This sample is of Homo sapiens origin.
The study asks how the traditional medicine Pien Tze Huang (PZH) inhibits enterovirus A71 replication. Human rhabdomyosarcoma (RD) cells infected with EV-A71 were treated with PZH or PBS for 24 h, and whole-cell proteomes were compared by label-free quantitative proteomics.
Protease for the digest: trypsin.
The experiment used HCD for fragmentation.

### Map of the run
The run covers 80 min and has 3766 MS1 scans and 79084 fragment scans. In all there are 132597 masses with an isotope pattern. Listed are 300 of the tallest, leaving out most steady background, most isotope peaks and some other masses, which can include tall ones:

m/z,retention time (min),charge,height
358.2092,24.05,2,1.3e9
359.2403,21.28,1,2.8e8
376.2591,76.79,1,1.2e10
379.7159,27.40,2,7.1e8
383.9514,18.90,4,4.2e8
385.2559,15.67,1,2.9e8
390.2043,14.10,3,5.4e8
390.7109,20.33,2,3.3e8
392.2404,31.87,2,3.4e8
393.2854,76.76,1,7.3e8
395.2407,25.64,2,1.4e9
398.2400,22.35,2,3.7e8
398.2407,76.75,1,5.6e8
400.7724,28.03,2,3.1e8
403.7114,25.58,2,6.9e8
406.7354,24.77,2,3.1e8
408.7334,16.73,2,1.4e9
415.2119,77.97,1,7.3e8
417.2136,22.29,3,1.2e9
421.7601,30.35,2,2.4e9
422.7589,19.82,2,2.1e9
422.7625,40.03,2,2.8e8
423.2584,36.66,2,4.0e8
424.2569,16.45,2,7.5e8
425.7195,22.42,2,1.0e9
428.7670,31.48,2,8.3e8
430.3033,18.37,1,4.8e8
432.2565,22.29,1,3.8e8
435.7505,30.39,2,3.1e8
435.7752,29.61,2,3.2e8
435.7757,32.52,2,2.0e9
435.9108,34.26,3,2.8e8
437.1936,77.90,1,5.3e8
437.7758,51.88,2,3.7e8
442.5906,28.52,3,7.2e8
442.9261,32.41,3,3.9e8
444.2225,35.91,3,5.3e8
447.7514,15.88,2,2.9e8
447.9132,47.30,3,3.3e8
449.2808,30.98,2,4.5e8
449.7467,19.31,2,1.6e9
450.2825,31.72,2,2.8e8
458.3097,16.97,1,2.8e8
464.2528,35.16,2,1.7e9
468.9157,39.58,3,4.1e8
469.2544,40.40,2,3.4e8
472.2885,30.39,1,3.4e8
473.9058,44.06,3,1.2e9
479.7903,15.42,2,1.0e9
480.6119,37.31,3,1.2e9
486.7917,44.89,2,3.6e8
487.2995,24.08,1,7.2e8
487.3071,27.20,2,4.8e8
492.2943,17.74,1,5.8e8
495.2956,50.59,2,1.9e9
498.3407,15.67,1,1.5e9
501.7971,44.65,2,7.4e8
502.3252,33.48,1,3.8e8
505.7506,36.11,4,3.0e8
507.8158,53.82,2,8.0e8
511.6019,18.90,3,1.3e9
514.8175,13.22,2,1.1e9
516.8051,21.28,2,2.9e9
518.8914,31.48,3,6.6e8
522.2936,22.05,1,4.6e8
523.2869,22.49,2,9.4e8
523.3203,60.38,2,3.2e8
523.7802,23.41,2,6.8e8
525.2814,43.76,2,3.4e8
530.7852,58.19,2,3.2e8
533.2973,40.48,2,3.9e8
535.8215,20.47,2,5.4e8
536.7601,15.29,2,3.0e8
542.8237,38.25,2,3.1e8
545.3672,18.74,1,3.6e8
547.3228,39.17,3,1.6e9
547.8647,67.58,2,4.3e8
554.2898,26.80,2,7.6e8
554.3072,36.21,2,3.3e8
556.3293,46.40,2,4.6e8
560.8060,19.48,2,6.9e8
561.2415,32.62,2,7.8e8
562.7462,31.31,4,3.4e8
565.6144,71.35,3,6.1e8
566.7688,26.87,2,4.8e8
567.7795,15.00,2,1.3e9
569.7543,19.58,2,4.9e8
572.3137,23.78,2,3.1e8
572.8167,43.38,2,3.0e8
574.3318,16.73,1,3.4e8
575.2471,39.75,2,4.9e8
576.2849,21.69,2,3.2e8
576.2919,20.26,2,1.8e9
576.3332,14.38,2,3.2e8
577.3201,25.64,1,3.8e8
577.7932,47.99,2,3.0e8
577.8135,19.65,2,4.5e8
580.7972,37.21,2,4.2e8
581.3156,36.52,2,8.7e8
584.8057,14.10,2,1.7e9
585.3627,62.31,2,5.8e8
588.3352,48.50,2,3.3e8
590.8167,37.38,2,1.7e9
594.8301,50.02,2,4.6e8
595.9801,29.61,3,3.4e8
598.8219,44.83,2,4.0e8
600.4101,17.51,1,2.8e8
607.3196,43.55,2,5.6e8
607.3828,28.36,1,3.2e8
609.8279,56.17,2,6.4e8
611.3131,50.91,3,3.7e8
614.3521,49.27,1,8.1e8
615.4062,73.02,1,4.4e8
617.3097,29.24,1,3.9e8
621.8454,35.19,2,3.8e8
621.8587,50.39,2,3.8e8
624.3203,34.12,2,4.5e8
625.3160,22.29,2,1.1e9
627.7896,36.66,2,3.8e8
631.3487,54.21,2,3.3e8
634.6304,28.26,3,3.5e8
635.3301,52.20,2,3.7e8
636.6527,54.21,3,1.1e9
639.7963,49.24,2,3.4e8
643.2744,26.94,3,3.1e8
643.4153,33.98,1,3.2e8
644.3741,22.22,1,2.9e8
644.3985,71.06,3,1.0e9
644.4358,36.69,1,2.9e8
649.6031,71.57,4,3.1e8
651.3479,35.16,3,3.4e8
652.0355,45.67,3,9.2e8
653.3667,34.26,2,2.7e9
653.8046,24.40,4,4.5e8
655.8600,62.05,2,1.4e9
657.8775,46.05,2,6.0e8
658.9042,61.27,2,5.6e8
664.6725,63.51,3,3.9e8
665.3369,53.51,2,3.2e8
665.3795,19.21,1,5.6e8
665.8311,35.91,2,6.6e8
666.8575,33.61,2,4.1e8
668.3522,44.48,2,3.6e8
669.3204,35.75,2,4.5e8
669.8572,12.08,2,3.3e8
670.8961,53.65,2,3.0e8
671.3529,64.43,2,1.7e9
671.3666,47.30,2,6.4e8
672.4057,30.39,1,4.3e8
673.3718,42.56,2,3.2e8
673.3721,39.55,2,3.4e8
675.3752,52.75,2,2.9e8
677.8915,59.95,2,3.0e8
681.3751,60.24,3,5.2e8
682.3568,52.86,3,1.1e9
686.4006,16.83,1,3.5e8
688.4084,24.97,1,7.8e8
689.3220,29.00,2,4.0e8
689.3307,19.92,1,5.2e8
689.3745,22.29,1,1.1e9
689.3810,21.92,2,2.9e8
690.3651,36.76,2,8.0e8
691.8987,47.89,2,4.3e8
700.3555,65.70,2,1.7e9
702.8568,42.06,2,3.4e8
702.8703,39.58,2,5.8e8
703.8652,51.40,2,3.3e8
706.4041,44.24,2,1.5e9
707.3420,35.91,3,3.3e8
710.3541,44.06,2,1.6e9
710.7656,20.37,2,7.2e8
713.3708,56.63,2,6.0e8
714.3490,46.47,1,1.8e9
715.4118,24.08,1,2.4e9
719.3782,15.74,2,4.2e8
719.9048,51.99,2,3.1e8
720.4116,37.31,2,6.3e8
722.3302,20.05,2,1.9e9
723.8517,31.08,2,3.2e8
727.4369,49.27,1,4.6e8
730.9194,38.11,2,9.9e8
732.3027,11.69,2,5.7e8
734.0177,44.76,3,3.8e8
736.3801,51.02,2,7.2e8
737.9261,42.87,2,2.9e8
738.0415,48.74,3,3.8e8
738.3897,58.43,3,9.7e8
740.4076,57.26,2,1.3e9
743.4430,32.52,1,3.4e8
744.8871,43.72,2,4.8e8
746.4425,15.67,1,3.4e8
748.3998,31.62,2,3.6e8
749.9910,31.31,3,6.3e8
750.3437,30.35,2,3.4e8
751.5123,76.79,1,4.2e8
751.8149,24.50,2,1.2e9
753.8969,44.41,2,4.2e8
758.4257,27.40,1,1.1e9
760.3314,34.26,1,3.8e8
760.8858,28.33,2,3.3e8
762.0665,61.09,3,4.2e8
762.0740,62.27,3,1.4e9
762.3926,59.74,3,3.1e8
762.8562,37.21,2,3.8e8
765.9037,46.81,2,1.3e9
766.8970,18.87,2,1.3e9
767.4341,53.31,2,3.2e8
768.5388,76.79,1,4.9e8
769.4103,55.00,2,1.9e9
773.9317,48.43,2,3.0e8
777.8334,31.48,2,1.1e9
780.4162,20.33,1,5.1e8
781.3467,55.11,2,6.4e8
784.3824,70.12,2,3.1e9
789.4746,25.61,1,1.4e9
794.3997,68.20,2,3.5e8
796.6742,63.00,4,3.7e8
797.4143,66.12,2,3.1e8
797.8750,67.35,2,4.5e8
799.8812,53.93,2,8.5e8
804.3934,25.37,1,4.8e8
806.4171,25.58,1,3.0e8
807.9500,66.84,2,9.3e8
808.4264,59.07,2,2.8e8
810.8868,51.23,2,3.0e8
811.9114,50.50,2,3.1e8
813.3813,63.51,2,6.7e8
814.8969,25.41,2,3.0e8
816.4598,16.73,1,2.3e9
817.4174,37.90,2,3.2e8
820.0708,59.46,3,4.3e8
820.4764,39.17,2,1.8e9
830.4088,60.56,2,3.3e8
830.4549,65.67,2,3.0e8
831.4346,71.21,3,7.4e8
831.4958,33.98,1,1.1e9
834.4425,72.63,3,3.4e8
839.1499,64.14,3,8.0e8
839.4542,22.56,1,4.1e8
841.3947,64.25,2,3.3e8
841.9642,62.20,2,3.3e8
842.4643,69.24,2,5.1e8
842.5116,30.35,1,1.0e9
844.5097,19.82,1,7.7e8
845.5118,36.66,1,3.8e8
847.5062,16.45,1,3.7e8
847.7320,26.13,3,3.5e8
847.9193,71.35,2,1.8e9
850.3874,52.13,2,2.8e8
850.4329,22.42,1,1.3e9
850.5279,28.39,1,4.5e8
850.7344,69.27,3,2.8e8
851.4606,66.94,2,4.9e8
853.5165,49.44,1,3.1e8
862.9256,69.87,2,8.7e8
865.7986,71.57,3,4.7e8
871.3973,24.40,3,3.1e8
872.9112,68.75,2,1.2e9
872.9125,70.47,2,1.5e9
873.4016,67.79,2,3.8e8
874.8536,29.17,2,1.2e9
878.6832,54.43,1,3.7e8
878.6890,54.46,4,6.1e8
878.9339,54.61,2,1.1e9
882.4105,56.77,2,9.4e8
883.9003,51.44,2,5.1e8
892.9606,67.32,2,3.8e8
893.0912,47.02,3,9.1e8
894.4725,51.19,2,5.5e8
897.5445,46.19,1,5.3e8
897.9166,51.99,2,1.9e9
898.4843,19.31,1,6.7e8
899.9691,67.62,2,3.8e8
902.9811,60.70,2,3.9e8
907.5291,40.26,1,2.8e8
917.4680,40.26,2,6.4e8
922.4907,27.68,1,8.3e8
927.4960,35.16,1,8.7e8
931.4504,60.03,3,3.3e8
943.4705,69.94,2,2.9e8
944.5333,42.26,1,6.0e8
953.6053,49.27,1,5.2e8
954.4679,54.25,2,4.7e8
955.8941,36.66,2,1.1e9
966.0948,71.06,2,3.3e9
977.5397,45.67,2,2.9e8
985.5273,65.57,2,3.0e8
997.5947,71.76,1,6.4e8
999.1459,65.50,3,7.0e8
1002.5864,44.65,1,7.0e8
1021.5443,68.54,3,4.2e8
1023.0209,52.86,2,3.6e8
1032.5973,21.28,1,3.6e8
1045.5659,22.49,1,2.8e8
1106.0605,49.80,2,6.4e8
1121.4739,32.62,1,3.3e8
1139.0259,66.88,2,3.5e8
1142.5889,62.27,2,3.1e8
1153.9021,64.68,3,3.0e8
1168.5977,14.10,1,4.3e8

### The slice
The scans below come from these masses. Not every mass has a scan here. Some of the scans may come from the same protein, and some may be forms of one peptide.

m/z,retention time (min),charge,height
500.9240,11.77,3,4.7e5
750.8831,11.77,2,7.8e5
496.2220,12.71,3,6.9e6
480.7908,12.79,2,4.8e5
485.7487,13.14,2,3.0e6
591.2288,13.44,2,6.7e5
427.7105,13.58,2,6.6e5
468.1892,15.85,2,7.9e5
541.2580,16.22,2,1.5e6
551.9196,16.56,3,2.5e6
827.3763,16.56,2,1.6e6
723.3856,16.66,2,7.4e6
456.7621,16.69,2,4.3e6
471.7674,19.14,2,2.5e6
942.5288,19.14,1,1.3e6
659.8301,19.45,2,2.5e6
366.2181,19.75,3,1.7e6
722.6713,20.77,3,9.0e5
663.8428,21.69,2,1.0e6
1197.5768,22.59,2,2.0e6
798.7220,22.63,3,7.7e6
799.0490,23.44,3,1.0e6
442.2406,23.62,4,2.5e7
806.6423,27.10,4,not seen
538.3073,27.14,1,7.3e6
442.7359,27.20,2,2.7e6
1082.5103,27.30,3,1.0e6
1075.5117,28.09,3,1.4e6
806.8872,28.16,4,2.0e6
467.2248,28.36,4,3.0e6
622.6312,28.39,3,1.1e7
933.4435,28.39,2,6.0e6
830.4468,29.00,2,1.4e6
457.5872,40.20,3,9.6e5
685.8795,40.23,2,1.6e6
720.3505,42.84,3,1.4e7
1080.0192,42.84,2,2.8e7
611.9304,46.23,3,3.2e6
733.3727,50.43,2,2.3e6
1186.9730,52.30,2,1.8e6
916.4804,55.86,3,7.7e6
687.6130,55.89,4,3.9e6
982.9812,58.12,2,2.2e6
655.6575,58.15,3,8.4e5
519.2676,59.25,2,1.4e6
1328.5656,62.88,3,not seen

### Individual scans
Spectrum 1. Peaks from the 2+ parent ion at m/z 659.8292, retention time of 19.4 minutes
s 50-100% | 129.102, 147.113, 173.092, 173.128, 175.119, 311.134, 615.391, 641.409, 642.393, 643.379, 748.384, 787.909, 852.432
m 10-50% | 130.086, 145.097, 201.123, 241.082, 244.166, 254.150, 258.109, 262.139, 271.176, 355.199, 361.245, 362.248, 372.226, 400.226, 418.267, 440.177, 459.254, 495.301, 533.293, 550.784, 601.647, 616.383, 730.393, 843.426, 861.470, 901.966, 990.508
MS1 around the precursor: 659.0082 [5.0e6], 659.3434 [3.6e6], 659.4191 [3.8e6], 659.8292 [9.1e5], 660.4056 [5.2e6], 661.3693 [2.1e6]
Top candidate: EAQELSQN[Deamidated]SAIK
Reliability: 0.98
Other candidates: nothing close
Protein: Nucleolar RNA helicase 2 (DDX21, Q9NR30)
Matched peaks: y7+ at 748.384, y1-H2O+ at 129.102, y1+ at 147.113, b3-H2O+ at 311.134, a2+ at 173.092, y8+ at 861.470, y5+ at 533.293, y4+ at 418.267, y9+ at 990.508, b4-H2O+ at 440.177, y1-NH3+ at 130.086, y10-H2O++ at 550.784

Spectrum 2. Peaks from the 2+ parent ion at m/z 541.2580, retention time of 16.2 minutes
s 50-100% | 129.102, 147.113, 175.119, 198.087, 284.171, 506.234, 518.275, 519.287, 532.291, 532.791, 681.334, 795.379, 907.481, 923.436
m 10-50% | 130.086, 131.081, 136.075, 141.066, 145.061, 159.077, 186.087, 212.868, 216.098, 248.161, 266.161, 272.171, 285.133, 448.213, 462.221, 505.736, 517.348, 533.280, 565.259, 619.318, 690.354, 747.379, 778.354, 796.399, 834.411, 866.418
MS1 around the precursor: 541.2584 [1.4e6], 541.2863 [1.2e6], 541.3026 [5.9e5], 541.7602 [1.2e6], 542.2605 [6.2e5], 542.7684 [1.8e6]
Top candidate: ASGANYSFHK
Reliability: 0.99
Other candidates: nothing close
Protein: Drebrin-like protein (DBNL, Q9UJU6)
Matched peaks: y1-H2O+ at 129.102, y6+ at 795.379, y1+ at 147.113, y8+ at 923.436, b3-H2O+ at 198.087, y2+ at 284.171, y4+ at 518.275, y5+ at 681.334, a2+ at 131.081, b2+ at 159.077, b3+ at 216.098, y1-NH3+ at 130.086, y8++ at 462.221, y9++ at 505.736, Y immonium at 136.075, y7+ at 866.418, y6-NH3+ at 778.354, int. FH at 285.133, y2-H2O+ at 266.161, b2-H2O+ at 141.066, int. AN at 186.087, int. SG at 145.061
Likely interfering peptide: RAYDIAGSTK/2 at m/z 541.29, with y2+ at 248.161, b4+ at 506.234, b5+ at 619.318, b6+ at 690.354, b7+ at 747.379, b8+ at 834.411

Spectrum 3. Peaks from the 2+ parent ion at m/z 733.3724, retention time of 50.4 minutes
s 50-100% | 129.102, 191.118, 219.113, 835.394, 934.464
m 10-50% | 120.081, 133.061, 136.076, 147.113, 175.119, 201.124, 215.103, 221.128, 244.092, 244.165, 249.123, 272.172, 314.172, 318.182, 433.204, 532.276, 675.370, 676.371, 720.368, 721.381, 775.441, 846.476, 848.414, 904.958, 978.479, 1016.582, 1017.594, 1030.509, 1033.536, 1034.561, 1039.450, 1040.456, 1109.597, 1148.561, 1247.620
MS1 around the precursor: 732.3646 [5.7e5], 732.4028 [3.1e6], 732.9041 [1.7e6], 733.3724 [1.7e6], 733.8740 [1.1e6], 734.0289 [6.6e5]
Top candidate: AFVDVVN[Deamidated]GEYVPR
Reliability: 0.99
Other candidates: nothing close
Protein: Unconventional prefoldin RPB5 interactor 1 (URI1, O94763)
Matched peaks: y7+ at 835.394, y8+ at 934.464, b2+ at 219.113, a2+ at 191.118, F immonium at 120.081, y10+ at 1148.561, y6+ at 720.368, b4+ at 433.204, y1+ at 175.119, y2+ at 272.172, y9+ at 1033.536, b5+ at 532.276, Y immonium at 136.076, b3+ at 318.182, int. VDV at 314.172, int. VD at 215.103, y11+ at 1247.620

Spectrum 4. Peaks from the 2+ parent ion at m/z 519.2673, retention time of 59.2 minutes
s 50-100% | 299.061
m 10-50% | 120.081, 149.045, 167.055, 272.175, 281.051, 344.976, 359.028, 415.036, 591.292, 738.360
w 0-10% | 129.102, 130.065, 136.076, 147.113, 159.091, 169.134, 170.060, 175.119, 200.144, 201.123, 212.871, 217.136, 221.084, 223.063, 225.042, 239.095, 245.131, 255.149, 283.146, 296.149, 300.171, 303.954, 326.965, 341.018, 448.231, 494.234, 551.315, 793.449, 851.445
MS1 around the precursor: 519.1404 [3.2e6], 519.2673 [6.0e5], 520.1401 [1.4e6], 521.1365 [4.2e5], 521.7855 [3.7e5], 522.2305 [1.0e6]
Top candidate: WLFPTSMR
Reliability: 0.99
Other candidates: nothing close
Protein: Lysosomal thioesterase PPT2 (PPT2, Q9UMR5)
Matched peaks: y6+ at 738.360, y5+ at 591.292, a2+ at 272.175, F immonium at 120.081, b2+ at 300.171, W immonium at 159.091, y7+ at 851.445, y1+ at 175.119, y5++ at 296.149, y4+ at 494.234

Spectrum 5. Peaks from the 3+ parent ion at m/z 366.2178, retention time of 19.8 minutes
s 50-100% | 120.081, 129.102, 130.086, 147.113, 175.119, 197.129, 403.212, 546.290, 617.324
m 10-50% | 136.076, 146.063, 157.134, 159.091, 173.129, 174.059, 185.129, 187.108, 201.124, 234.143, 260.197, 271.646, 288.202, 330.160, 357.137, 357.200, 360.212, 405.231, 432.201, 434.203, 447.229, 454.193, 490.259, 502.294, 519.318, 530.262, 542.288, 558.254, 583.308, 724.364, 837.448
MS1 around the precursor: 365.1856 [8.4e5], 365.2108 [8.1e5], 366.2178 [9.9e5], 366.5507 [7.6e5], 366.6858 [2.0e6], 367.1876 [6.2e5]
Top candidate: HKLESELIK
Reliability: 0.90
Other candidates: nothing close
Protein: Prolyl 3-hydroxylase 2 (P3H2, Q8IVL5)
Matched peaks: y1-H2O+ at 129.102, y1+ at 147.113, y1-NH3+ at 130.086, y2+ at 260.197, b6+ at 724.364, b7+ at 837.448, prec-H2O+++ at 360.212

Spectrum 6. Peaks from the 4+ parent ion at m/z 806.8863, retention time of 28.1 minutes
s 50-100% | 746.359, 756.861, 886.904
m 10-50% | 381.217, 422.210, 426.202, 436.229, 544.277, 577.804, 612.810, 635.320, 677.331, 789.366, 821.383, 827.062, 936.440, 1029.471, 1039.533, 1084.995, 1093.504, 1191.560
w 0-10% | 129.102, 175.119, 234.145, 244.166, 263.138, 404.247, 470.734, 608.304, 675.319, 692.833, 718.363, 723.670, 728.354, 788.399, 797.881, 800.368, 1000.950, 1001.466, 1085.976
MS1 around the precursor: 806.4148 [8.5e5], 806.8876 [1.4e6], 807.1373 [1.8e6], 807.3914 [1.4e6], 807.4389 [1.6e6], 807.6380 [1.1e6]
Top candidate: RPQYSNPPVQGEVMEGADN[Deamidated]QGAGEQGRPVR
Reliability: 0.95
Other candidates: nothing close
Protein: Y-box-binding protein 1 (YBX1, P67809)
Matched peaks: b6+ at 746.359, y17++ at 886.904, y15++ at 756.861, y20++ at 1029.471, y16++ at 821.383, y24+++ at 827.062, y18++ at 936.440, b9+ at 1039.533, y21++ at 1093.504, y12++ at 635.320, y11++ at 577.804, y21-NH3++ at 1084.995, y23++ at 1191.560, b12++ at 677.331, b7++ at 422.210, b11++ at 612.810, y14++ at 728.354, y19++ at 1000.950, int. PPVQGE at 608.304, y13++ at 692.833, b8++ at 470.734, y1+ at 175.119, a6+ at 718.363

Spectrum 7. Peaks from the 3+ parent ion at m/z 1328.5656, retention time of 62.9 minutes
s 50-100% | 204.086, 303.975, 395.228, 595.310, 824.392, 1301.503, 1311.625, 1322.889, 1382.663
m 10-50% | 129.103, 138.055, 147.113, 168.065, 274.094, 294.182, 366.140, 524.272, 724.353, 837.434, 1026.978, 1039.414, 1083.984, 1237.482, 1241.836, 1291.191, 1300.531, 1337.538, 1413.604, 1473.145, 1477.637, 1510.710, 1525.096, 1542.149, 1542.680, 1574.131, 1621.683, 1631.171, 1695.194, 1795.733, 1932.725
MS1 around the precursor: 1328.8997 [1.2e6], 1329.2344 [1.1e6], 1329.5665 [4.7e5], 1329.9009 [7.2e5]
Top candidate: IFSC[Carbamidomethyl]SFC[Carbamidomethyl]HNFLC[Carbamidomethyl]EDDQFEHQASC[Carbamidomethyl]QVLEAETFK
Reliability: 0.99
Other candidates: nothing close
Protein: Zinc finger protein 330 (ZNF330, Q9Y3S2)
Matched peaks: prec-NH3+++ at 1322.889, y3+ at 395.228, y14++ at 824.392, y5+ at 595.310, b20++ at 1301.503, y11+ at 1311.625, y12+ at 1382.663, y6+ at 724.353, y2+ at 294.182, y1+ at 147.113, y7+ at 837.434, y13+ at 1510.710, b8+ at 1039.414, b25++ at 1574.131, b19++ at 1237.482, y1-H2O+ at 129.103, y18++ at 1083.984, y4+ at 524.272, y24++ at 1473.145, b10+ at 1300.531, b11+ at 1413.604, b15+ at 1932.725, b27++ at 1695.194, y26++ at 1621.683

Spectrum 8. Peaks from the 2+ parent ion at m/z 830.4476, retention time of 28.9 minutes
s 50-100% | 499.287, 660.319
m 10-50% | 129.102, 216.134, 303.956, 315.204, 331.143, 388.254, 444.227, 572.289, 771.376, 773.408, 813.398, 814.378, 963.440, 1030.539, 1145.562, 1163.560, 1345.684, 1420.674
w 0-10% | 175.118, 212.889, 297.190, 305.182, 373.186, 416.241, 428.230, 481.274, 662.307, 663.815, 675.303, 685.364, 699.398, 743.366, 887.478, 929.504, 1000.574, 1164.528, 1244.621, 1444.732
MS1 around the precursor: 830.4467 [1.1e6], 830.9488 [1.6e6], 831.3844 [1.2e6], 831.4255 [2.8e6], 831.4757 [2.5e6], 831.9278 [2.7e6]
Top candidate: SKVTVDTGVIPASEEK
Reliability: 0.99
Other candidates: nothing close
Protein: Eukaryotic translation initiation factor 5B (EIF5B, O60841)
Matched peaks: y6+ at 660.319, y1-H2O+ at 129.102, y11+ at 1145.562, b2+ at 216.134, y13+ at 1345.684, b3+ at 315.204, b8-NH3+ at 771.376, y10+ at 1030.539, y7+ at 773.408, y8-NH3++ at 428.230, b10+ at 1000.574, y9+ at 929.504, b3-H2O+ at 297.190, y12+ at 1244.621, y14+ at 1444.732, b9+ at 887.478
Likely interfering peptide: LKGEATVSFDDPPSAK/2 at m/z 831.43, with y3+ at 305.182, b5+ at 499.287, b7+ at 699.398, y9+ at 963.440, b11+ at 1163.560

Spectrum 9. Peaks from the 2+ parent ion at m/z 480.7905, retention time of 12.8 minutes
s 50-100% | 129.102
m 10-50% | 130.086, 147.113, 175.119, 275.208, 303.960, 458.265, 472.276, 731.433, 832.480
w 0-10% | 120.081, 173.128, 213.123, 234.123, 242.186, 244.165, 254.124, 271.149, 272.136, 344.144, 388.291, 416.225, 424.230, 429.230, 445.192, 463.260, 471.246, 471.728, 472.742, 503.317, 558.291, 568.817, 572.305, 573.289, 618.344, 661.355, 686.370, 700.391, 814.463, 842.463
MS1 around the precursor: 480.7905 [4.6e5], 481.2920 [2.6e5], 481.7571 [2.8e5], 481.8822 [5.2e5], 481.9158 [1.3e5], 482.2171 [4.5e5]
Top candidate: KTIDDLKK
Reliability: 0.99
Other candidates: nothing close
Protein: Unconventional prefoldin RPB5 interactor 1 (URI1, O94763)
Matched peaks: y1-H2O+ at 129.102, y7+ at 832.480, y1+ at 147.113, y1-NH3+ at 130.086, b4+ at 458.265, y6+ at 731.433, prec-NH3++ at 472.276, y2+ at 275.208, b7+ at 814.463, y3+ at 388.291, b6+ at 686.370, b5+ at 573.289, y5+ at 618.344, int. TIDD at 445.192, int. IDD at 344.144, b2-NH3+ at 213.123, y4+ at 503.317

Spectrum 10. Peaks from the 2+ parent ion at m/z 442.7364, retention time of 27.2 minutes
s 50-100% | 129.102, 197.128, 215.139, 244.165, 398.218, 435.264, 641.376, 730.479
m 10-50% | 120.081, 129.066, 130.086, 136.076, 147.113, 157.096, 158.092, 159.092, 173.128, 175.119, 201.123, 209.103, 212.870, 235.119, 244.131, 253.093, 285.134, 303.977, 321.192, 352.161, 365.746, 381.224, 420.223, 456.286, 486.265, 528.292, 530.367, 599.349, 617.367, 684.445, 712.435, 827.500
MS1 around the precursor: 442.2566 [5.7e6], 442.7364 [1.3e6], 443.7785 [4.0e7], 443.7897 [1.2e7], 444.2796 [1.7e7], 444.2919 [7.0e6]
Top candidate: HDVLSGTR
Reliability: 0.65
Other candidates: nothing close
Protein: Putative RNA-binding protein Luc7-like 2 (LUC7L2, Q9Y383), if the peptide is right
Matched peaks: y1+ at 175.119, b2+ at 253.093, b3+ at 352.161, y4+ at 420.223, y1-NH3+ at 158.092

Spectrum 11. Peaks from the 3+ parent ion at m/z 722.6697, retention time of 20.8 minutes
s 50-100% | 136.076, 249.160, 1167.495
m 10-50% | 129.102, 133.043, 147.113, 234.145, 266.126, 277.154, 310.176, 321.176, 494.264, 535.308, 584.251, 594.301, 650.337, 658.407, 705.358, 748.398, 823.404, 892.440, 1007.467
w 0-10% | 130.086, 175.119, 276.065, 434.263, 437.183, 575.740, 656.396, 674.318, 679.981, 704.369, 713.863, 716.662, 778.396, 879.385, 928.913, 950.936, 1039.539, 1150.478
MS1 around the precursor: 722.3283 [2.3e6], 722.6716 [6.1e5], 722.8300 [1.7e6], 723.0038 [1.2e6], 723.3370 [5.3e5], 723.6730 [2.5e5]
Top candidate: AGHSDSDSGAELGPHPGGGAVYK
Reliability: 0.90
Other candidates: nothing close
Protein: Transcription factor SOX-8 (SOX8, P57073)
Matched peaks: Y immonium at 136.076, y1+ at 147.113, y1-H2O+ at 129.102, y8+ at 748.398, y2+ at 310.176, y15++ at 705.358, b3+ at 266.126, y20++ at 950.936, y1-NH3+ at 130.086, y21+++ at 679.981, prec-H2O+++ at 716.662, b21++ at 928.913, b20++ at 879.385, y11+ at 1039.539
Likely interfering peptide: YIC[Carbamidomethyl]DNQDTISSK/2 at m/z 722.33, with y2+ at 234.145, b2+ at 277.154, y3+ at 321.176, y4+ at 434.263, b3+ at 437.183, y5+ at 535.308, y6+ at 650.337, y7+ at 778.396, y8+ at 892.440, y9+ at 1007.467, y10+ at 1167.495

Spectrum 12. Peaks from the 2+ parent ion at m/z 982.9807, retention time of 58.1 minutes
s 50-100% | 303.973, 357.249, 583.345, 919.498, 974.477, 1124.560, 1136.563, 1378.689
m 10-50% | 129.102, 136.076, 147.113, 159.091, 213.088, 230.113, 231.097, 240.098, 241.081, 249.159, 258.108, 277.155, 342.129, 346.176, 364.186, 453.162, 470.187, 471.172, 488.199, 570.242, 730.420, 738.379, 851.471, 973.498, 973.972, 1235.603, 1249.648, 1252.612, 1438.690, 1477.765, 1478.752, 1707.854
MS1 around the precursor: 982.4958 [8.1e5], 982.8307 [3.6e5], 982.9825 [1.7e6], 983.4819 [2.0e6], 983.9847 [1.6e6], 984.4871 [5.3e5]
Top candidate: QETEVELYNEFPEPIK
Reliability: 0.99
Other candidates: nothing close
Protein: Ras-related protein Rab-7a (RAB7A, P51149)
Matched peaks: y5+ at 583.345, y3+ at 357.249, prec-H2O++ M+1 at 974.477, y11+ at 1378.689, y9+ at 1136.563, b4-NH3+ at 471.172, y10+ at 1249.648, y8+ at 973.498, b2+ at 258.108, prec-H2O++ at 973.972, int. LY-CO at 249.159, Y immonium at 136.076, b4-H2O+ at 470.187, int. LY at 277.155, b3-NH3+ at 342.129, y6+ at 730.420, y1+ at 147.113, y12+ at 1477.765, b5-NH3+ at 570.242, a2+ at 230.113, y14+ at 1707.854, int. ET at 231.097, y1-H2O+ at 129.102, b2-H2O+ at 240.098, b4+ at 488.199, int. ET-H2O at 213.088, b2-NH3+ at 241.081

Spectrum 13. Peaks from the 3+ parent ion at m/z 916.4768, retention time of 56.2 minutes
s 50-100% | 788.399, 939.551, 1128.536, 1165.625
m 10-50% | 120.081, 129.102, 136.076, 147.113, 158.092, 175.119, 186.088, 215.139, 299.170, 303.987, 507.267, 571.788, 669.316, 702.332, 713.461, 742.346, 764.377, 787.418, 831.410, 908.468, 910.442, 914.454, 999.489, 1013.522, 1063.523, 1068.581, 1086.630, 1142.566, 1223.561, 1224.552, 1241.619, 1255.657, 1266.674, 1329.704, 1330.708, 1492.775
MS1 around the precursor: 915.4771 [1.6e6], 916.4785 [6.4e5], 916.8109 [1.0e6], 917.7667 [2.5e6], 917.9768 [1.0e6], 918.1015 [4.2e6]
Top candidate: NALKQETEVELYNEFPEPIKLDK
Reliability: 0.99
Other candidates: nothing close
Protein: Ras-related protein Rab-7a (RAB7A, P51149)
Matched peaks: y8+ at 939.551, b9+ at 1013.522, y1-H2O+ at 129.102, Y immonium at 136.076, b10+ at 1142.566, b10++ at 571.788, y9+ at 1086.630, y6+ at 713.461, F immonium at 120.081, y11+ M+1 at 1330.708, b14++ at 831.410, y1+ at 147.113, b11+ at 1255.657, b2+ at 186.088, b3+ at 299.170, y11+ at 1329.704, b8+ at 914.454, a2+ at 158.092, y15-H2O++ at 908.468, y12+ at 1492.775, b9++ at 507.267
Likely interfering peptide: AYHEQLSVAEITNAC[Carbamidomethyl]FEPANQMVK/3 at m/z 917.44, with b6+ at 742.346, y7+ at 787.418, b9+ at 999.489, y9+ at 1063.523, b10+ at 1128.536, y10+ at 1223.561, b11+ at 1241.619

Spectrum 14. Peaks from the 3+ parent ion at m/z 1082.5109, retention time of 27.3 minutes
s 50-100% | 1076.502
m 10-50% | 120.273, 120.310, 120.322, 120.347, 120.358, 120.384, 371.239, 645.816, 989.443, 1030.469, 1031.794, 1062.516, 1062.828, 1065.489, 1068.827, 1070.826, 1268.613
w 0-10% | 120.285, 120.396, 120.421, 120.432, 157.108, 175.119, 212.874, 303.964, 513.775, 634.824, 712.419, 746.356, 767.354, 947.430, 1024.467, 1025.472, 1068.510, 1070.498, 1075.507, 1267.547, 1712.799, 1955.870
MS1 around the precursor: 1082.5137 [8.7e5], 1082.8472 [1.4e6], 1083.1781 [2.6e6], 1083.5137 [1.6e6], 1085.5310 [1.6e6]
Top candidate: RPQYSNPPVQGEVMEGADNQGAGEQGRPVR plus a sodium ion in place of a proton (+21.982 Da), site not determined
Reliability: 0.40
Other candidates: nothing close
Protein: Y-box-binding protein 1 (YBX1, P67809), if the peptide is right
Matched peaks: prec-H2O+++ at 1076.502, y29+++ at 1030.469, b18++ at 989.443, y3+ at 371.239, y15++ at 767.354, b6+ at 746.356, b15+ at 1712.799, y1+ at 175.119, y6+ at 712.419, y12++ at 634.824, y10++ at 513.775, b24++ at 1267.547, y1-H2O+ at 157.108

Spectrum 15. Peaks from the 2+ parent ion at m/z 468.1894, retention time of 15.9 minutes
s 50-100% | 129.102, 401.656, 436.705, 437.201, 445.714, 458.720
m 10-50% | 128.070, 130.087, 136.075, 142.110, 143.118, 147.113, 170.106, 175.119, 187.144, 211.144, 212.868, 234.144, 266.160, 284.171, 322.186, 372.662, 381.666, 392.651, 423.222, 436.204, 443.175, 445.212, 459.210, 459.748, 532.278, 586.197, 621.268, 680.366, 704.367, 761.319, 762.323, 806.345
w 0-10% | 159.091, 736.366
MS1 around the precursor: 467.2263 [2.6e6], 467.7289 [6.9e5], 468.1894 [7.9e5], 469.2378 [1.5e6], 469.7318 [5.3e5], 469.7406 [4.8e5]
Top candidate: unidentified

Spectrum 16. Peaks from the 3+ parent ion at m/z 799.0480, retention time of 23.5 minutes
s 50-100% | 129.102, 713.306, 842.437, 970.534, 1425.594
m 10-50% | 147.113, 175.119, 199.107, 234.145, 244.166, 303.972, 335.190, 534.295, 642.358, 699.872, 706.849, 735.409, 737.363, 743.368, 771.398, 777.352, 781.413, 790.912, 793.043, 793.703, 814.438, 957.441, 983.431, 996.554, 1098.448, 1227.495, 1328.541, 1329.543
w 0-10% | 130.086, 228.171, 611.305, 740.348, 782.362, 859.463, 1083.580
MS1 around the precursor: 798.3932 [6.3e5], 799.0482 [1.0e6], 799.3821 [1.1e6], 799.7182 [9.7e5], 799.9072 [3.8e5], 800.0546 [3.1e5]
Top candidate: ADRETVAVKPTEN[Deamidated]NEEEFTSK
Reliability: 0.98
Other candidates: nothing close
Protein: Eukaryotic translation initiation factor 5B (EIF5B, O60841)
Matched peaks: b8+ at 842.437, y1-H2O+ at 129.102, b9+ at 970.534, y12++ at 713.306, y12+ at 1425.594, b7+ at 743.368, y8+ at 983.431, prec-H2O+++ at 793.043, y2+ at 234.145, a8+ at 814.438, b13++ at 706.849, y9+ at 1098.448, b17++ at 957.441, y1+ at 147.113, y3+ at 335.190, int. PT at 199.107, y10+ at 1227.495, y13++ at 777.352, b10++ at 534.295, y11+ M+1 at 1329.543, y11+ at 1328.541, y1-NH3+ at 130.086, y6+ at 740.348, y5+ at 611.305, int. VK at 228.171

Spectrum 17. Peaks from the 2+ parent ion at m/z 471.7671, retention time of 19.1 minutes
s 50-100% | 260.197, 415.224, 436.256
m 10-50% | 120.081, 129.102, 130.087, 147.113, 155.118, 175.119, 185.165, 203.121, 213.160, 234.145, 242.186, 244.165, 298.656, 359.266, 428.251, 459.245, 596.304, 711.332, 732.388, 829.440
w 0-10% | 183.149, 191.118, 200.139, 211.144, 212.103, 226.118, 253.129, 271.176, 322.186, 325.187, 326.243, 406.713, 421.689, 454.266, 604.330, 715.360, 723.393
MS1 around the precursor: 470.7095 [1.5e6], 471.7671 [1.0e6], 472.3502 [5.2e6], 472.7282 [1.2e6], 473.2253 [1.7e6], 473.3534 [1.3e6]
Top candidate: IPQQLESK
Reliability: 0.99
Other candidates: nothing close
Protein: Eukaryotic translation initiation factor 5B (EIF5B, O60841)
Matched peaks: y7++ at 415.224, y1-H2O+ at 129.102, y1+ at 147.113, int. PQQLE at 596.304, y7+ at 829.440, y2+ at 234.145, y4-NH3+ at 459.245, y6+ at 732.388, y1-NH3+ at 130.087, y7-NH3++ at 406.713, y5+ at 604.330, b2+ at 211.144, a2+ at 183.149, y6-NH3+ at 715.360

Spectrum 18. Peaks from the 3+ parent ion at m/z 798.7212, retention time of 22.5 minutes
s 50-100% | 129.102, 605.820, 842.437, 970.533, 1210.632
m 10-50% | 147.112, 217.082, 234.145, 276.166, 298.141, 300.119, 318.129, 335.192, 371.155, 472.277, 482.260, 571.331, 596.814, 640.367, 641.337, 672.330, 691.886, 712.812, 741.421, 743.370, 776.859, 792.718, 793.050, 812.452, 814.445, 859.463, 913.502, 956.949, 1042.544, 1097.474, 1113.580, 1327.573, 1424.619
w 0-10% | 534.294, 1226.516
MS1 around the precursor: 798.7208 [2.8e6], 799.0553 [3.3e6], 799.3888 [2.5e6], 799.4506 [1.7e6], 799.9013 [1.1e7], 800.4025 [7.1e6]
Relative to scan 16, the neutral mass is about 0.98 Da lighter. Shared peaks include scan 16's b7+, b8+, b9+, b10++, y1+, y2+ and y3+. Shifted by that mass, divided by the ion's charge: that scan's b17++ to 956.949, y9+ to 1097.474, y10+ to 1226.516, y11+ to 1327.573, y12+ to 1424.619.
Top candidate: ADRETVAVKPTENNEEEFTSK
Reliability: 0.99
Other candidates: nothing close
Protein: Eukaryotic translation initiation factor 5B (EIF5B, O60841)
Matched peaks: b8+ at 842.437, y1-H2O+ at 129.102, b9+ at 970.533, y12++ at 712.812, y12+ at 1424.619, b7+ at 743.370, prec-NH3+++ at 793.050, y2+ at 234.145, a8+ at 814.445, prec-H2O+++ at 792.718, b17++ at 956.949, y1+ at 147.112, y3+ at 335.192, y9+ at 1097.474, y13++ at 776.859, y11+ at 1327.573, b6+ at 672.330, y4+ at 482.260, b10++ at 534.294, y10+ at 1226.516

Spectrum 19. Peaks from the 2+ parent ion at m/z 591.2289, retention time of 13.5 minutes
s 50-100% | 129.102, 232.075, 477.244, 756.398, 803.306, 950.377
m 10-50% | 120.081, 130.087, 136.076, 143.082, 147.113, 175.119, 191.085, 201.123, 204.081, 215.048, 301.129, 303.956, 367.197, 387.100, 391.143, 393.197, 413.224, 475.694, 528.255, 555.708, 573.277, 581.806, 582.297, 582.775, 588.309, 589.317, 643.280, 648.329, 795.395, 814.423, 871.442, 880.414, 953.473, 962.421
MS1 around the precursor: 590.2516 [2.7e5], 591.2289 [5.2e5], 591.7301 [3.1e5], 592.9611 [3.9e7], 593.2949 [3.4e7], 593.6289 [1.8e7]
Top candidate: AC[Carbamidomethyl]FC[Carbamidomethyl]DDHTR
Reliability: 0.99
Other candidates: nothing close
Protein: Zinc finger protein 330 (ZNF330, Q9Y3S2)
Matched peaks: y7+ at 950.377, y6+ at 803.306, b2+ at 232.075, y1+ at 175.119, y3+ at 413.224, y5+ at 643.280, y7++ at 475.694, y8++ at 555.708, F immonium at 120.081, a2+ at 204.081, y4+ at 528.255

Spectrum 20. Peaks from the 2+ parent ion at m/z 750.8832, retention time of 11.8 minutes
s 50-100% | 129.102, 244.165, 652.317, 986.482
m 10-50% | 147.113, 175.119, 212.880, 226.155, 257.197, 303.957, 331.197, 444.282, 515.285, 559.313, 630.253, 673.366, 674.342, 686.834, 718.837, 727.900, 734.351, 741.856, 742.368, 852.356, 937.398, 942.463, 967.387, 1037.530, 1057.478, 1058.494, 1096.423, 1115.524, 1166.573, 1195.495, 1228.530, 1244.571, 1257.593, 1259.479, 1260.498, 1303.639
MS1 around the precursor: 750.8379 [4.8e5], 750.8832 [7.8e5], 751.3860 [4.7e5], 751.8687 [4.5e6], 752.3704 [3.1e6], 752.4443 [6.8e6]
Top candidate: KKEEPSQN[Deamidated]DISPK
Reliability: 0.99
Other candidates: nothing close
Protein: Nucleolar RNA helicase 2 (DDX21, Q9NR30)
Matched peaks: y1-H2O+ at 129.102, y2+ at 244.165, y9+ at 986.482, y12++ at 686.834, prec-NH3++ at 742.368, y4+ at 444.282, b11+ at 1257.593, y11+ at 1244.571, y3+ at 331.197, b9+ at 1057.478, b4+ at 515.285, y5+ at 559.313, b2+ at 257.197, y6+ at 674.342, b8+ at 942.463, y1+ at 147.113, y2-H2O+ at 226.155, y10+ at 1115.524

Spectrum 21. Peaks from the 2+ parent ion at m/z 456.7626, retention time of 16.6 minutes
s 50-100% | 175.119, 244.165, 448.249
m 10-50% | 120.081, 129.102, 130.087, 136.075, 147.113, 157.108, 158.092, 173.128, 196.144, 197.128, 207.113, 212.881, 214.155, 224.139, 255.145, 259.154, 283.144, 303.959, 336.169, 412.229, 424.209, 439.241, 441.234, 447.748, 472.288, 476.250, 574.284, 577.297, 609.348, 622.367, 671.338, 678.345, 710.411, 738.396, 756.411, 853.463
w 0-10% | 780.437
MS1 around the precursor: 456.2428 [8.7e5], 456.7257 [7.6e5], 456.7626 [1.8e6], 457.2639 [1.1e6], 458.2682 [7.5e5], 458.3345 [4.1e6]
Top candidate: RFHPSLR
Reliability: 0.98
Other candidates: nothing close
Protein: 28S rRNA (cytosine(4447)-C(5))-methyltransferase (NOP2, P46087)
Matched peaks: prec-NH3++ at 448.249, y1+ at 175.119, y4+ at 472.288, y6+ at 756.411, b3+ at 441.234, a6+ at 710.411, b6+ at 738.396, F immonium at 120.081, y5+ at 609.348, prec-H2O++ at 447.748, y1-NH3+ at 158.092, b3-NH3+ at 424.209, y1-H2O+ at 157.108

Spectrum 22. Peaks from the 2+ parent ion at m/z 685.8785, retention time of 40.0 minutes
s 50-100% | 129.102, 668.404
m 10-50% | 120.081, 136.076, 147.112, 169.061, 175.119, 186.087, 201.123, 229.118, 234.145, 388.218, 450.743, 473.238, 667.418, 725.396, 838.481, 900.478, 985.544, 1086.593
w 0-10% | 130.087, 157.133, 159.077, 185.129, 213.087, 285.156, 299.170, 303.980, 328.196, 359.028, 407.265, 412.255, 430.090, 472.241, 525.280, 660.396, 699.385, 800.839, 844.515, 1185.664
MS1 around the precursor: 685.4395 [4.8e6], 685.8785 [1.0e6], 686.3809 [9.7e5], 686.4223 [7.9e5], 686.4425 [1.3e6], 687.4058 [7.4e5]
Top candidate: GQVTFLSIHPSGK
Reliability: 0.99
Other candidates: nothing close
Protein: p21-activated protein kinase-interacting protein 1 (PAK1IP1, Q9NWT1)
Matched peaks: y1-H2O+ at 129.102, b2+ at 186.087, y4+ at 388.218, y10+ at 1086.593, y7+ at 725.396, y8+ at 838.481, y1+ at 147.112, b2-NH3+ at 169.061, y9+ at 985.544, F immonium at 120.081, b3+ at 285.156, y11+ at 1185.664, y5+ at 525.280, y1-NH3+ at 130.087

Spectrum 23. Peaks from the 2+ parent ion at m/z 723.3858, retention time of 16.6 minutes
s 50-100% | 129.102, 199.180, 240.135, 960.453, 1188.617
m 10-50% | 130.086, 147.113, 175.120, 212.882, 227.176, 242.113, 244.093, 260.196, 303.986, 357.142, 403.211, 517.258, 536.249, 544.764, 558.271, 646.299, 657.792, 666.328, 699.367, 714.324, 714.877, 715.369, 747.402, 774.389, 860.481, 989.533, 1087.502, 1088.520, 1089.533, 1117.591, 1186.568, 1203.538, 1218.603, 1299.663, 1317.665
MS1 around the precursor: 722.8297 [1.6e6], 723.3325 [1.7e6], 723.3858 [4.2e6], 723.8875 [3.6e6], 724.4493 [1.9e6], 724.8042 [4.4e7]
Top candidate: KEAQELSQNSAIK
Reliability: 0.99
Other candidates: nothing close
Protein: Nucleolar RNA helicase 2 (DDX21, Q9NR30)
Matched peaks: y1-H2O+ at 129.102, y11+ at 1188.617, b2-H2O+ at 240.135, y1+ at 147.113, y7+ at 747.402, y9+ at 989.533, prec-NH3++ at 714.877, b11+ at 1186.568, y8+ at 860.481, y12+ at 1317.665, b12+ at 1299.663, y2+ at 260.196, y10+ at 1117.591, b10++ at 558.271, y1-NH3+ at 130.086, b6+ at 699.367

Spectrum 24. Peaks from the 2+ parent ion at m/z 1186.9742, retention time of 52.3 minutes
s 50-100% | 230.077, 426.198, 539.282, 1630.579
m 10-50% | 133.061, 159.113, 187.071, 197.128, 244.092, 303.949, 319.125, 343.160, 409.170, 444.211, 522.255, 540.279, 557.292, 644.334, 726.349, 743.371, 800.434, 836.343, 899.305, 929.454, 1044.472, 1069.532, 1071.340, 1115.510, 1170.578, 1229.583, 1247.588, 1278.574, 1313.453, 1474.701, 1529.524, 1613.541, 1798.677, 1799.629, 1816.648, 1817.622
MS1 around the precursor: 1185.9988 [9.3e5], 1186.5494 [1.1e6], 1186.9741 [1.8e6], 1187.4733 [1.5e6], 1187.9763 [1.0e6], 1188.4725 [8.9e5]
Top candidate: DNLTLWTSENQGDEGDAGEGEN plus a sodium ion in place of a proton (+21.982 Da), site not determined
Reliability: 0.90
Other candidates: nothing close
Protein: 14-3-3 protein beta/alpha (YWHAB, P31946)
Matched peaks: b4-H2O+ at 426.198, b5-H2O+ at 539.282, b2+ at 230.077, y16+ at 1630.579, b4+ at 444.211, y17+ at 1816.648, b3+ at 343.160, y15+ at 1529.524, y17-NH3+ at 1799.629, b6+ at 743.371, y1+ at 133.061, y13+ at 1313.453, y16-NH3+ at 1613.541, y11+ at 1071.340, int. EG at 187.071, y9+ at 899.305, y2-H2O+ at 244.092, y3+ at 319.125, b5+ at 557.292, b6-NH3+ at 726.349

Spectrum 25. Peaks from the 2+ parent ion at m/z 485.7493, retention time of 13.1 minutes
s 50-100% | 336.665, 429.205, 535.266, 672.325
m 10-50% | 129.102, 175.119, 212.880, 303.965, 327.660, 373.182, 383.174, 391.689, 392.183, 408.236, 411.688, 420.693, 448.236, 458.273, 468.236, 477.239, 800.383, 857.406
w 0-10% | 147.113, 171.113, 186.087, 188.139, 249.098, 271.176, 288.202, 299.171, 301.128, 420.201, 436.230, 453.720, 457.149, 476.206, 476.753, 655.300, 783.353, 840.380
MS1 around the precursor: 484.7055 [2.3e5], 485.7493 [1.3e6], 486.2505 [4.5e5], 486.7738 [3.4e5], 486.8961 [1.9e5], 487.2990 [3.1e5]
Top candidate: LGQHSC[Carbamidomethyl]LR
Reliability: 0.99
Other candidates: nothing close
Protein: Zinc finger protein 330 (ZNF330, Q9Y3S2)
Matched peaks: y4+ at 535.266, y5+ at 672.325, y5++ at 336.665, y7++ at 429.205, y6-NH3++ at 392.183, y6-H2O++ at 391.689, y1+ at 175.119, prec-NH3++ at 477.239, y7-NH3++ at 420.693, y7+ at 857.406, y3+ at 448.236, y5-H2O++ at 327.660, a4+ at 408.236, y6+ at 800.383, b2+ at 171.113, y2+ at 288.202, y7-NH3+ at 840.380, b3+ at 299.171, int. GQ at 186.087, a3+ at 271.176, b4+ at 436.230, y7-H2O++ at 420.201, y5-NH3+ at 655.300, y6-NH3+ at 783.353

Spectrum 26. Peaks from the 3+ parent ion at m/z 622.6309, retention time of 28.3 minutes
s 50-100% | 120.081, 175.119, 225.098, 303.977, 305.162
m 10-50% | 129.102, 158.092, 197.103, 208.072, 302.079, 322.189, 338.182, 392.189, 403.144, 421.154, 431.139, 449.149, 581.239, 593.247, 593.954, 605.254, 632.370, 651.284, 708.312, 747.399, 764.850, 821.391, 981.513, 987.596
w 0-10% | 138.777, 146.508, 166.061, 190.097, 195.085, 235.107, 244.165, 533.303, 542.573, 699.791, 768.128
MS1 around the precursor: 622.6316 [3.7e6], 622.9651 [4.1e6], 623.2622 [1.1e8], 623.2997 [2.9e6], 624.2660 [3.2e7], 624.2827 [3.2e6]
Top candidate: SHLLNC[Carbamidomethyl]C[Carbamidomethyl]PHDVLSGTR
Reliability: 0.99
Other candidates: nothing close
Protein: Putative RNA-binding protein Luc7-like 2 (LUC7L2, Q9Y383)
Matched peaks: y1+ at 175.119, b2+ at 225.098, y1-NH3+ at 158.092, y13++ at 764.850, y14++ at 821.391, b3+ at 338.182, y9+ at 981.513, y12++ at 708.312, y6+ at 632.370, y7+ at 747.399, y11++ at 651.284, a2+ at 197.103, y5+ at 533.303, y12-NH3++ at 699.791

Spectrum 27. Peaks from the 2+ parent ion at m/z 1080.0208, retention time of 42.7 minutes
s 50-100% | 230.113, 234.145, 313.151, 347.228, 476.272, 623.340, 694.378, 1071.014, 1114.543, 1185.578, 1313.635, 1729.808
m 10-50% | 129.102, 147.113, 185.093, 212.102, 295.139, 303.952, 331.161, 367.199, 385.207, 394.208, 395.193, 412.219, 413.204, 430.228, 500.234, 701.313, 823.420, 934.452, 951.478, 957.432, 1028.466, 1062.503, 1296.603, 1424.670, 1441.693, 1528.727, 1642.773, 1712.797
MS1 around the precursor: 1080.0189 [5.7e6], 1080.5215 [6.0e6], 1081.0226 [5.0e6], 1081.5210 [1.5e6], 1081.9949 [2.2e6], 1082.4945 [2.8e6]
Top candidate: QTTVSNSQQAYQEAFEISK
Reliability: 0.99
Other candidates: nothing close
Protein: 14-3-3 protein beta/alpha (YWHAB, P31946)
Matched peaks: y2+ at 234.145, y15+ at 1729.808, y10+ at 1185.578, y9+ at 1114.543, b2+ at 230.113, y4+ at 476.272, b3-H2O+ at 313.151, y6+ at 694.378, y5+ at 623.340, y11+ at 1313.635, prec-H2O++ at 1071.014, y3+ at 347.228, b4-H2O+ at 412.219, y8+ at 951.478, y7+ at 823.420, y13+ at 1528.727, b4-NH3+ at 413.204, y14+ at 1642.773, b7-NH3+ at 701.313, y12+ at 1441.693, b3+ at 331.161, y11-NH3+ at 1296.603, b10-NH3+ at 1028.466, b4+ at 430.228, b5-NH3+ at 500.234, b9-NH3+ at 957.432, y1-H2O+ at 129.102, y12-NH3+ at 1424.670, b2-H2O+ at 212.102, y1+ at 147.113, y8-NH3+ at 934.452

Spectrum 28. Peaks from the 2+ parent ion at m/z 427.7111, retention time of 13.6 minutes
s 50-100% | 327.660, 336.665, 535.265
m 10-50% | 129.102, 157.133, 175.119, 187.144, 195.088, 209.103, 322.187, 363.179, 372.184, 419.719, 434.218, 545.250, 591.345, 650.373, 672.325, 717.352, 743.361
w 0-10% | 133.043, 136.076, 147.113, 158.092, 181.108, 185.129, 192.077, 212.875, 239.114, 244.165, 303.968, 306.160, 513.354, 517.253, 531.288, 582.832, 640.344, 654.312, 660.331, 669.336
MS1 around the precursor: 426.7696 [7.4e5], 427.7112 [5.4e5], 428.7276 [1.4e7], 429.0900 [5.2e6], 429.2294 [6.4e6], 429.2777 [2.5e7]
Top candidate: HGELQDR
Reliability: 0.75
Other candidates: nothing close
Protein: Nucleolar RNA helicase 2 (DDX21, Q9NR30), if the peptide is right
Matched peaks: y6+ at 717.352, y1+ at 175.119, b2+ at 195.088, y5+ at 660.331, y4+ at 531.288, y1-NH3+ at 158.092

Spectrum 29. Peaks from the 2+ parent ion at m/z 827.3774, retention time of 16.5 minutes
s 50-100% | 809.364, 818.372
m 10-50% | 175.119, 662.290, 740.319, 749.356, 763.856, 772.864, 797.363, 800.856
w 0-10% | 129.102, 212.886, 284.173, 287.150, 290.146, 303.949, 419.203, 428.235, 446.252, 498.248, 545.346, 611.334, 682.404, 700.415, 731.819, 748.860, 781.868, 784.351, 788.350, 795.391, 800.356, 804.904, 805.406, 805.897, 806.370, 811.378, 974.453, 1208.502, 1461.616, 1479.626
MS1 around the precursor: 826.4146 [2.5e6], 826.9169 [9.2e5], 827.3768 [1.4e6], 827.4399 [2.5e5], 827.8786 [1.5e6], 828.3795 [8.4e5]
Top candidate: FRDQDLASC[Carbamidomethyl]DRDR
Reliability: 0.90
Other candidates: nothing close
Protein: Putative RNA-binding protein Luc7-like 2 (LUC7L2, Q9Y383)
Matched peaks: prec-H2O++ at 818.372, y1+ at 175.119, b5+ at 662.290, b12++ at 740.319, b10+ at 1208.502, b3+ at 419.203, b12+ at 1479.626, y3-H2O+ at 428.235, b12-H2O+ at 1461.616, y8-H2O+ at 974.453, y3+ at 446.252, y2+ at 290.146, b2-NH3+ at 287.150

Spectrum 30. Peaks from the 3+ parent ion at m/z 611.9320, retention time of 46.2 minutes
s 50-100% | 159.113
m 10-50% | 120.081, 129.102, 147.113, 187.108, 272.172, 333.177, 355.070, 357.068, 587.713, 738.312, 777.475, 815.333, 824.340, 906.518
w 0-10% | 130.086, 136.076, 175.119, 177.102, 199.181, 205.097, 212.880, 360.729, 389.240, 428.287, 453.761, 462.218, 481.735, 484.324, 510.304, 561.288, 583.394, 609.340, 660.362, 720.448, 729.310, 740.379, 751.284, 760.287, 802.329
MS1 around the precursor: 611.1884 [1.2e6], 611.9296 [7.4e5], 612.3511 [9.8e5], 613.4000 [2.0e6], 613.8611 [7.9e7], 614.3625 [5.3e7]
Top candidate: SVGDGETVEFDVVEGEK, carrying a potassium ion in place of a proton (+37.956 Da) at an undetermined site
Reliability: 0.40
Other candidates: nothing close
Protein: Y-box-binding protein 1 (YBX1, P67809) (or a close relative), if the peptide is right
Matched peaks: a2+ at 159.113, y15++ at 824.340, y15-H2O++ at 815.333, y1-H2O+ at 129.102, y1+ at 147.113, b2+ at 187.108, F immonium at 120.081, y13++ at 738.312, y3+ at 333.177, y1-NH3+ at 130.086, y4+ at 462.218, y5+ at 561.288, y13-H2O++ at 729.310, y6+ at 660.362

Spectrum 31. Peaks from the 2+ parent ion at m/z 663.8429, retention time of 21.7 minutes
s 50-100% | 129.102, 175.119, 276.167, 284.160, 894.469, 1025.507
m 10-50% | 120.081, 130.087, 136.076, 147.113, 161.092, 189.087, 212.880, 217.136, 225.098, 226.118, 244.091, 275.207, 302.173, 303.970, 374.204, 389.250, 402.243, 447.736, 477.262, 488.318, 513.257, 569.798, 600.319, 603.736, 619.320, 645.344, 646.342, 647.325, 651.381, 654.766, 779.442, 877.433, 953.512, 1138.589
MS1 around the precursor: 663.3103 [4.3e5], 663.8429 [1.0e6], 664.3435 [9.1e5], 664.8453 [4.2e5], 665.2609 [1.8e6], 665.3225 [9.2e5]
Top candidate: TSLMN[Deamidated]QYVNKK
Reliability: 0.98
Other candidates: nothing close
Protein: Ras-related protein Rab-7a (RAB7A, P51149)
Matched peaks: y7+ at 894.469, y1-H2O+ at 129.102, b3-H2O+ at 284.160, y8+ at 1025.507, y1+ at 147.113, b2+ at 189.087, b3+ at 302.173, y6+ at 779.442, y3+ at 389.250, y1-NH3+ at 130.087, y5+ at 651.381, y8++ at 513.257, y9+ at 1138.589, Y immonium at 136.076, y4+ at 488.318, a2+ at 161.092, y2+ at 275.207, y7-NH3+ at 877.433, int. N[Deamidated]Q at 244.091, y9++ at 569.798, y7++ at 447.736

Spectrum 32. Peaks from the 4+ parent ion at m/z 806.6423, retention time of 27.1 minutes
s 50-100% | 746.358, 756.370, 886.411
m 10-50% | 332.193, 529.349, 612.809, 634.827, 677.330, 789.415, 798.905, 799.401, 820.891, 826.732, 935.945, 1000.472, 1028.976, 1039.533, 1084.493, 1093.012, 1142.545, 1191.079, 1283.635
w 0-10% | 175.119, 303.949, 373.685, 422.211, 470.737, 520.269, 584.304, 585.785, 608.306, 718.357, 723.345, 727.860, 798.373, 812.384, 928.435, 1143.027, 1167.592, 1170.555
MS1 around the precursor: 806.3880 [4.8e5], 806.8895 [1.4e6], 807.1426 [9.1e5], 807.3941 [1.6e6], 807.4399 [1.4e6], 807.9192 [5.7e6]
Relative to scan 6, this peptide measures about 0.98 Da lighter. Shared peaks include that scan's b6+, b7++, b8++, b9+, b11++, b12++ and y1+. Moved by the same mass, divided by the ion's charge: scan 6's y12++ to 634.827, y14++ to 727.860, y15++ to 756.370, y16++ to 820.891, y17++ to 886.411.
Top candidate: RPQYSNPPVQGEVMEGADNQGAGEQGRPVR
Reliability: 0.90
Other candidates: nothing close
Protein: Y-box-binding protein 1 (YBX1, P67809)
Matched peaks: b6+ at 746.358, y17++ at 886.411, y15++ at 756.370, y20++ at 1028.976, y16++ at 820.891, y24+++ at 826.732, y12++ at 634.827, y18++ at 935.945, b9+ at 1039.533, y21++ at 1093.012, y21-NH3++ at 1084.493, b11++ at 612.809, y19++ at 1000.472, y23++ at 1191.079, b12++ at 677.330, y22++ at 1142.545, y1+ at 175.119, y16-NH3++ at 812.384, y14++ at 727.860, b13-NH3++ at 718.357, b8++ at 470.737, b6++ at 373.685, b7++ at 422.211, b9++ at 520.269, b10++ at 584.304, b10+ at 1167.592, int. PPVQGE at 608.306

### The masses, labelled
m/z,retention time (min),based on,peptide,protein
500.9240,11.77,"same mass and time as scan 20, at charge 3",KKEEPSQN[Deamidated]DISPK,DDX21
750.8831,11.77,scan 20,KKEEPSQN[Deamidated]DISPK,DDX21
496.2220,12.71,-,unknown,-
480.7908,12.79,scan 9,KTIDDLKK,URI1
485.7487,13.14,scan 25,LGQHSC[Carbamidomethyl]LR,ZNF330
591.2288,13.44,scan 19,AC[Carbamidomethyl]FC[Carbamidomethyl]DDHTR,ZNF330
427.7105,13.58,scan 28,HGELQDR (uncertain),"DDX21, if the peptide is right"
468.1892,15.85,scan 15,unknown,-
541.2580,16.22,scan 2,ASGANYSFHK,DBNL
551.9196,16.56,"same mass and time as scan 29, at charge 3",FRDQDLASC[Carbamidomethyl]DRDR,LUC7L2
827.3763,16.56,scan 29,FRDQDLASC[Carbamidomethyl]DRDR,LUC7L2
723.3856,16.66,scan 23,KEAQELSQNSAIK,DDX21
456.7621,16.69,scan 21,RFHPSLR,NOP2
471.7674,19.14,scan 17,IPQQLESK,EIF5B
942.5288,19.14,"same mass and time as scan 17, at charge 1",IPQQLESK,EIF5B
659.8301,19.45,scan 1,EAQELSQN[Deamidated]SAIK,DDX21
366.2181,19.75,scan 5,HKLESELIK,P3H2
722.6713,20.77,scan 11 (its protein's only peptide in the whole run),AGHSDSDSGAELGPHPGGGAVYK,SOX8 (rests on one peptide)
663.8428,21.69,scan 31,TSLMN[Deamidated]QYVNKK,RAB7A
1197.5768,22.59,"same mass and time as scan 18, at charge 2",ADRETVAVKPTENNEEEFTSK,EIF5B
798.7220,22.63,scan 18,ADRETVAVKPTENNEEEFTSK,EIF5B
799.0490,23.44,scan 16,ADRETVAVKPTEN[Deamidated]NEEEFTSK,EIF5B
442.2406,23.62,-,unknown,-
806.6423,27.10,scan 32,RPQYSNPPVQGEVMEGADNQGAGEQGRPVR,YBX1
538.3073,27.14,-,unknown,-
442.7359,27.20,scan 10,HDVLSGTR (uncertain),"LUC7L2, if the peptide is right"
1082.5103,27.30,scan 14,"RPQYSNPPVQGEVMEGADNQGAGEQGRPVR, carrying a sodium ion in place of a proton (+21.982 Da) at an undetermined site (only a guess)","YBX1, if the peptide is right"
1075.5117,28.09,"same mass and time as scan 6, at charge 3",RPQYSNPPVQGEVMEGADN[Deamidated]QGAGEQGRPVR,YBX1
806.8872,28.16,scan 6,RPQYSNPPVQGEVMEGADN[Deamidated]QGAGEQGRPVR,YBX1
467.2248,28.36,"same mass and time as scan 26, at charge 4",SHLLNC[Carbamidomethyl]C[Carbamidomethyl]PHDVLSGTR,LUC7L2
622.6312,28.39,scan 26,SHLLNC[Carbamidomethyl]C[Carbamidomethyl]PHDVLSGTR,LUC7L2
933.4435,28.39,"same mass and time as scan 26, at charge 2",SHLLNC[Carbamidomethyl]C[Carbamidomethyl]PHDVLSGTR,LUC7L2
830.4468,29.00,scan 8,SKVTVDTGVIPASEEK,EIF5B
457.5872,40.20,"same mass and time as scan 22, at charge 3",GQVTFLSIHPSGK,PAK1IP1
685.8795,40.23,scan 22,GQVTFLSIHPSGK,PAK1IP1
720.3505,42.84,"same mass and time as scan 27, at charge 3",QTTVSNSQQAYQEAFEISK,YWHAB
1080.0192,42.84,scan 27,QTTVSNSQQAYQEAFEISK,YWHAB
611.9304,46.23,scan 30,SVGDGETVEFDVVEGEK + a potassium ion in place of a proton (+37.956 Da) (site open) (only a guess),"YBX1 (or a close relative), if the peptide is right"
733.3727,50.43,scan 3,AFVDVVN[Deamidated]GEYVPR,URI1
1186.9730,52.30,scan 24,DNLTLWTSENQGDEGDAGEGEN with a sodium ion in place of a proton (+21.982 Da); the site is not settled,YWHAB
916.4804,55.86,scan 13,NALKQETEVELYNEFPEPIKLDK,RAB7A
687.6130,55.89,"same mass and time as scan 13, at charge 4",NALKQETEVELYNEFPEPIKLDK,RAB7A
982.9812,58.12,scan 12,QETEVELYNEFPEPIK,RAB7A
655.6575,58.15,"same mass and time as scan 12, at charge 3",QETEVELYNEFPEPIK,RAB7A
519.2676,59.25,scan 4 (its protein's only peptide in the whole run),WLFPTSMR,PPT2 (rests on one peptide)
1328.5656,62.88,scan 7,IFSC[Carbamidomethyl]SFC[Carbamidomethyl]HNFLC[Carbamidomethyl]EDDQFEHQASC[Carbamidomethyl]QVLEAETFK,ZNF330

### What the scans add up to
- Scans 1, 20 and 23: 3 peptides of Nucleolar RNA helicase 2 (DDX21, Q9NR30). These scans cover residues 79-91 and 449-461 of its 783 residues. Scan 28 may belong here too.
- Scans 3 and 9: 2 peptides of Unconventional prefoldin RPB5 interactor 1 (URI1, O94763). These scans cover residues 126-133 and 394-406 of its 535 residues.
- Scans 7, 19 and 25: 3 peptides of Zinc finger protein 330 (ZNF330, Q9Y3S2). These scans cover residues 143-174, 181-188 and 191-199 of its 320 residues.
- Scans 8, 16, 17 and 18: 3 peptides of Eukaryotic translation initiation factor 5B (EIF5B, O60841). These scans cover residues 74-94, 283-298 and 454-461 of its 1220 residues.
- Scans 12, 13 and 31: 3 peptides of Ras-related protein Rab-7a (RAB7A, P51149). These scans cover residues 22-32 and 172-194 of its 207 residues.
- Scans 24 and 27: 2 peptides of 14-3-3 protein beta/alpha (YWHAB, P31946). These scans cover residues 141-159 and 225-246 of its 246 residues.
- Scans 26 and 29: 2 peptides of Putative RNA-binding protein Luc7-like 2 (LUC7L2, Q9Y383). These scans cover residues 38-53 and 340-352 of its 392 residues. Scan 10 may belong here too.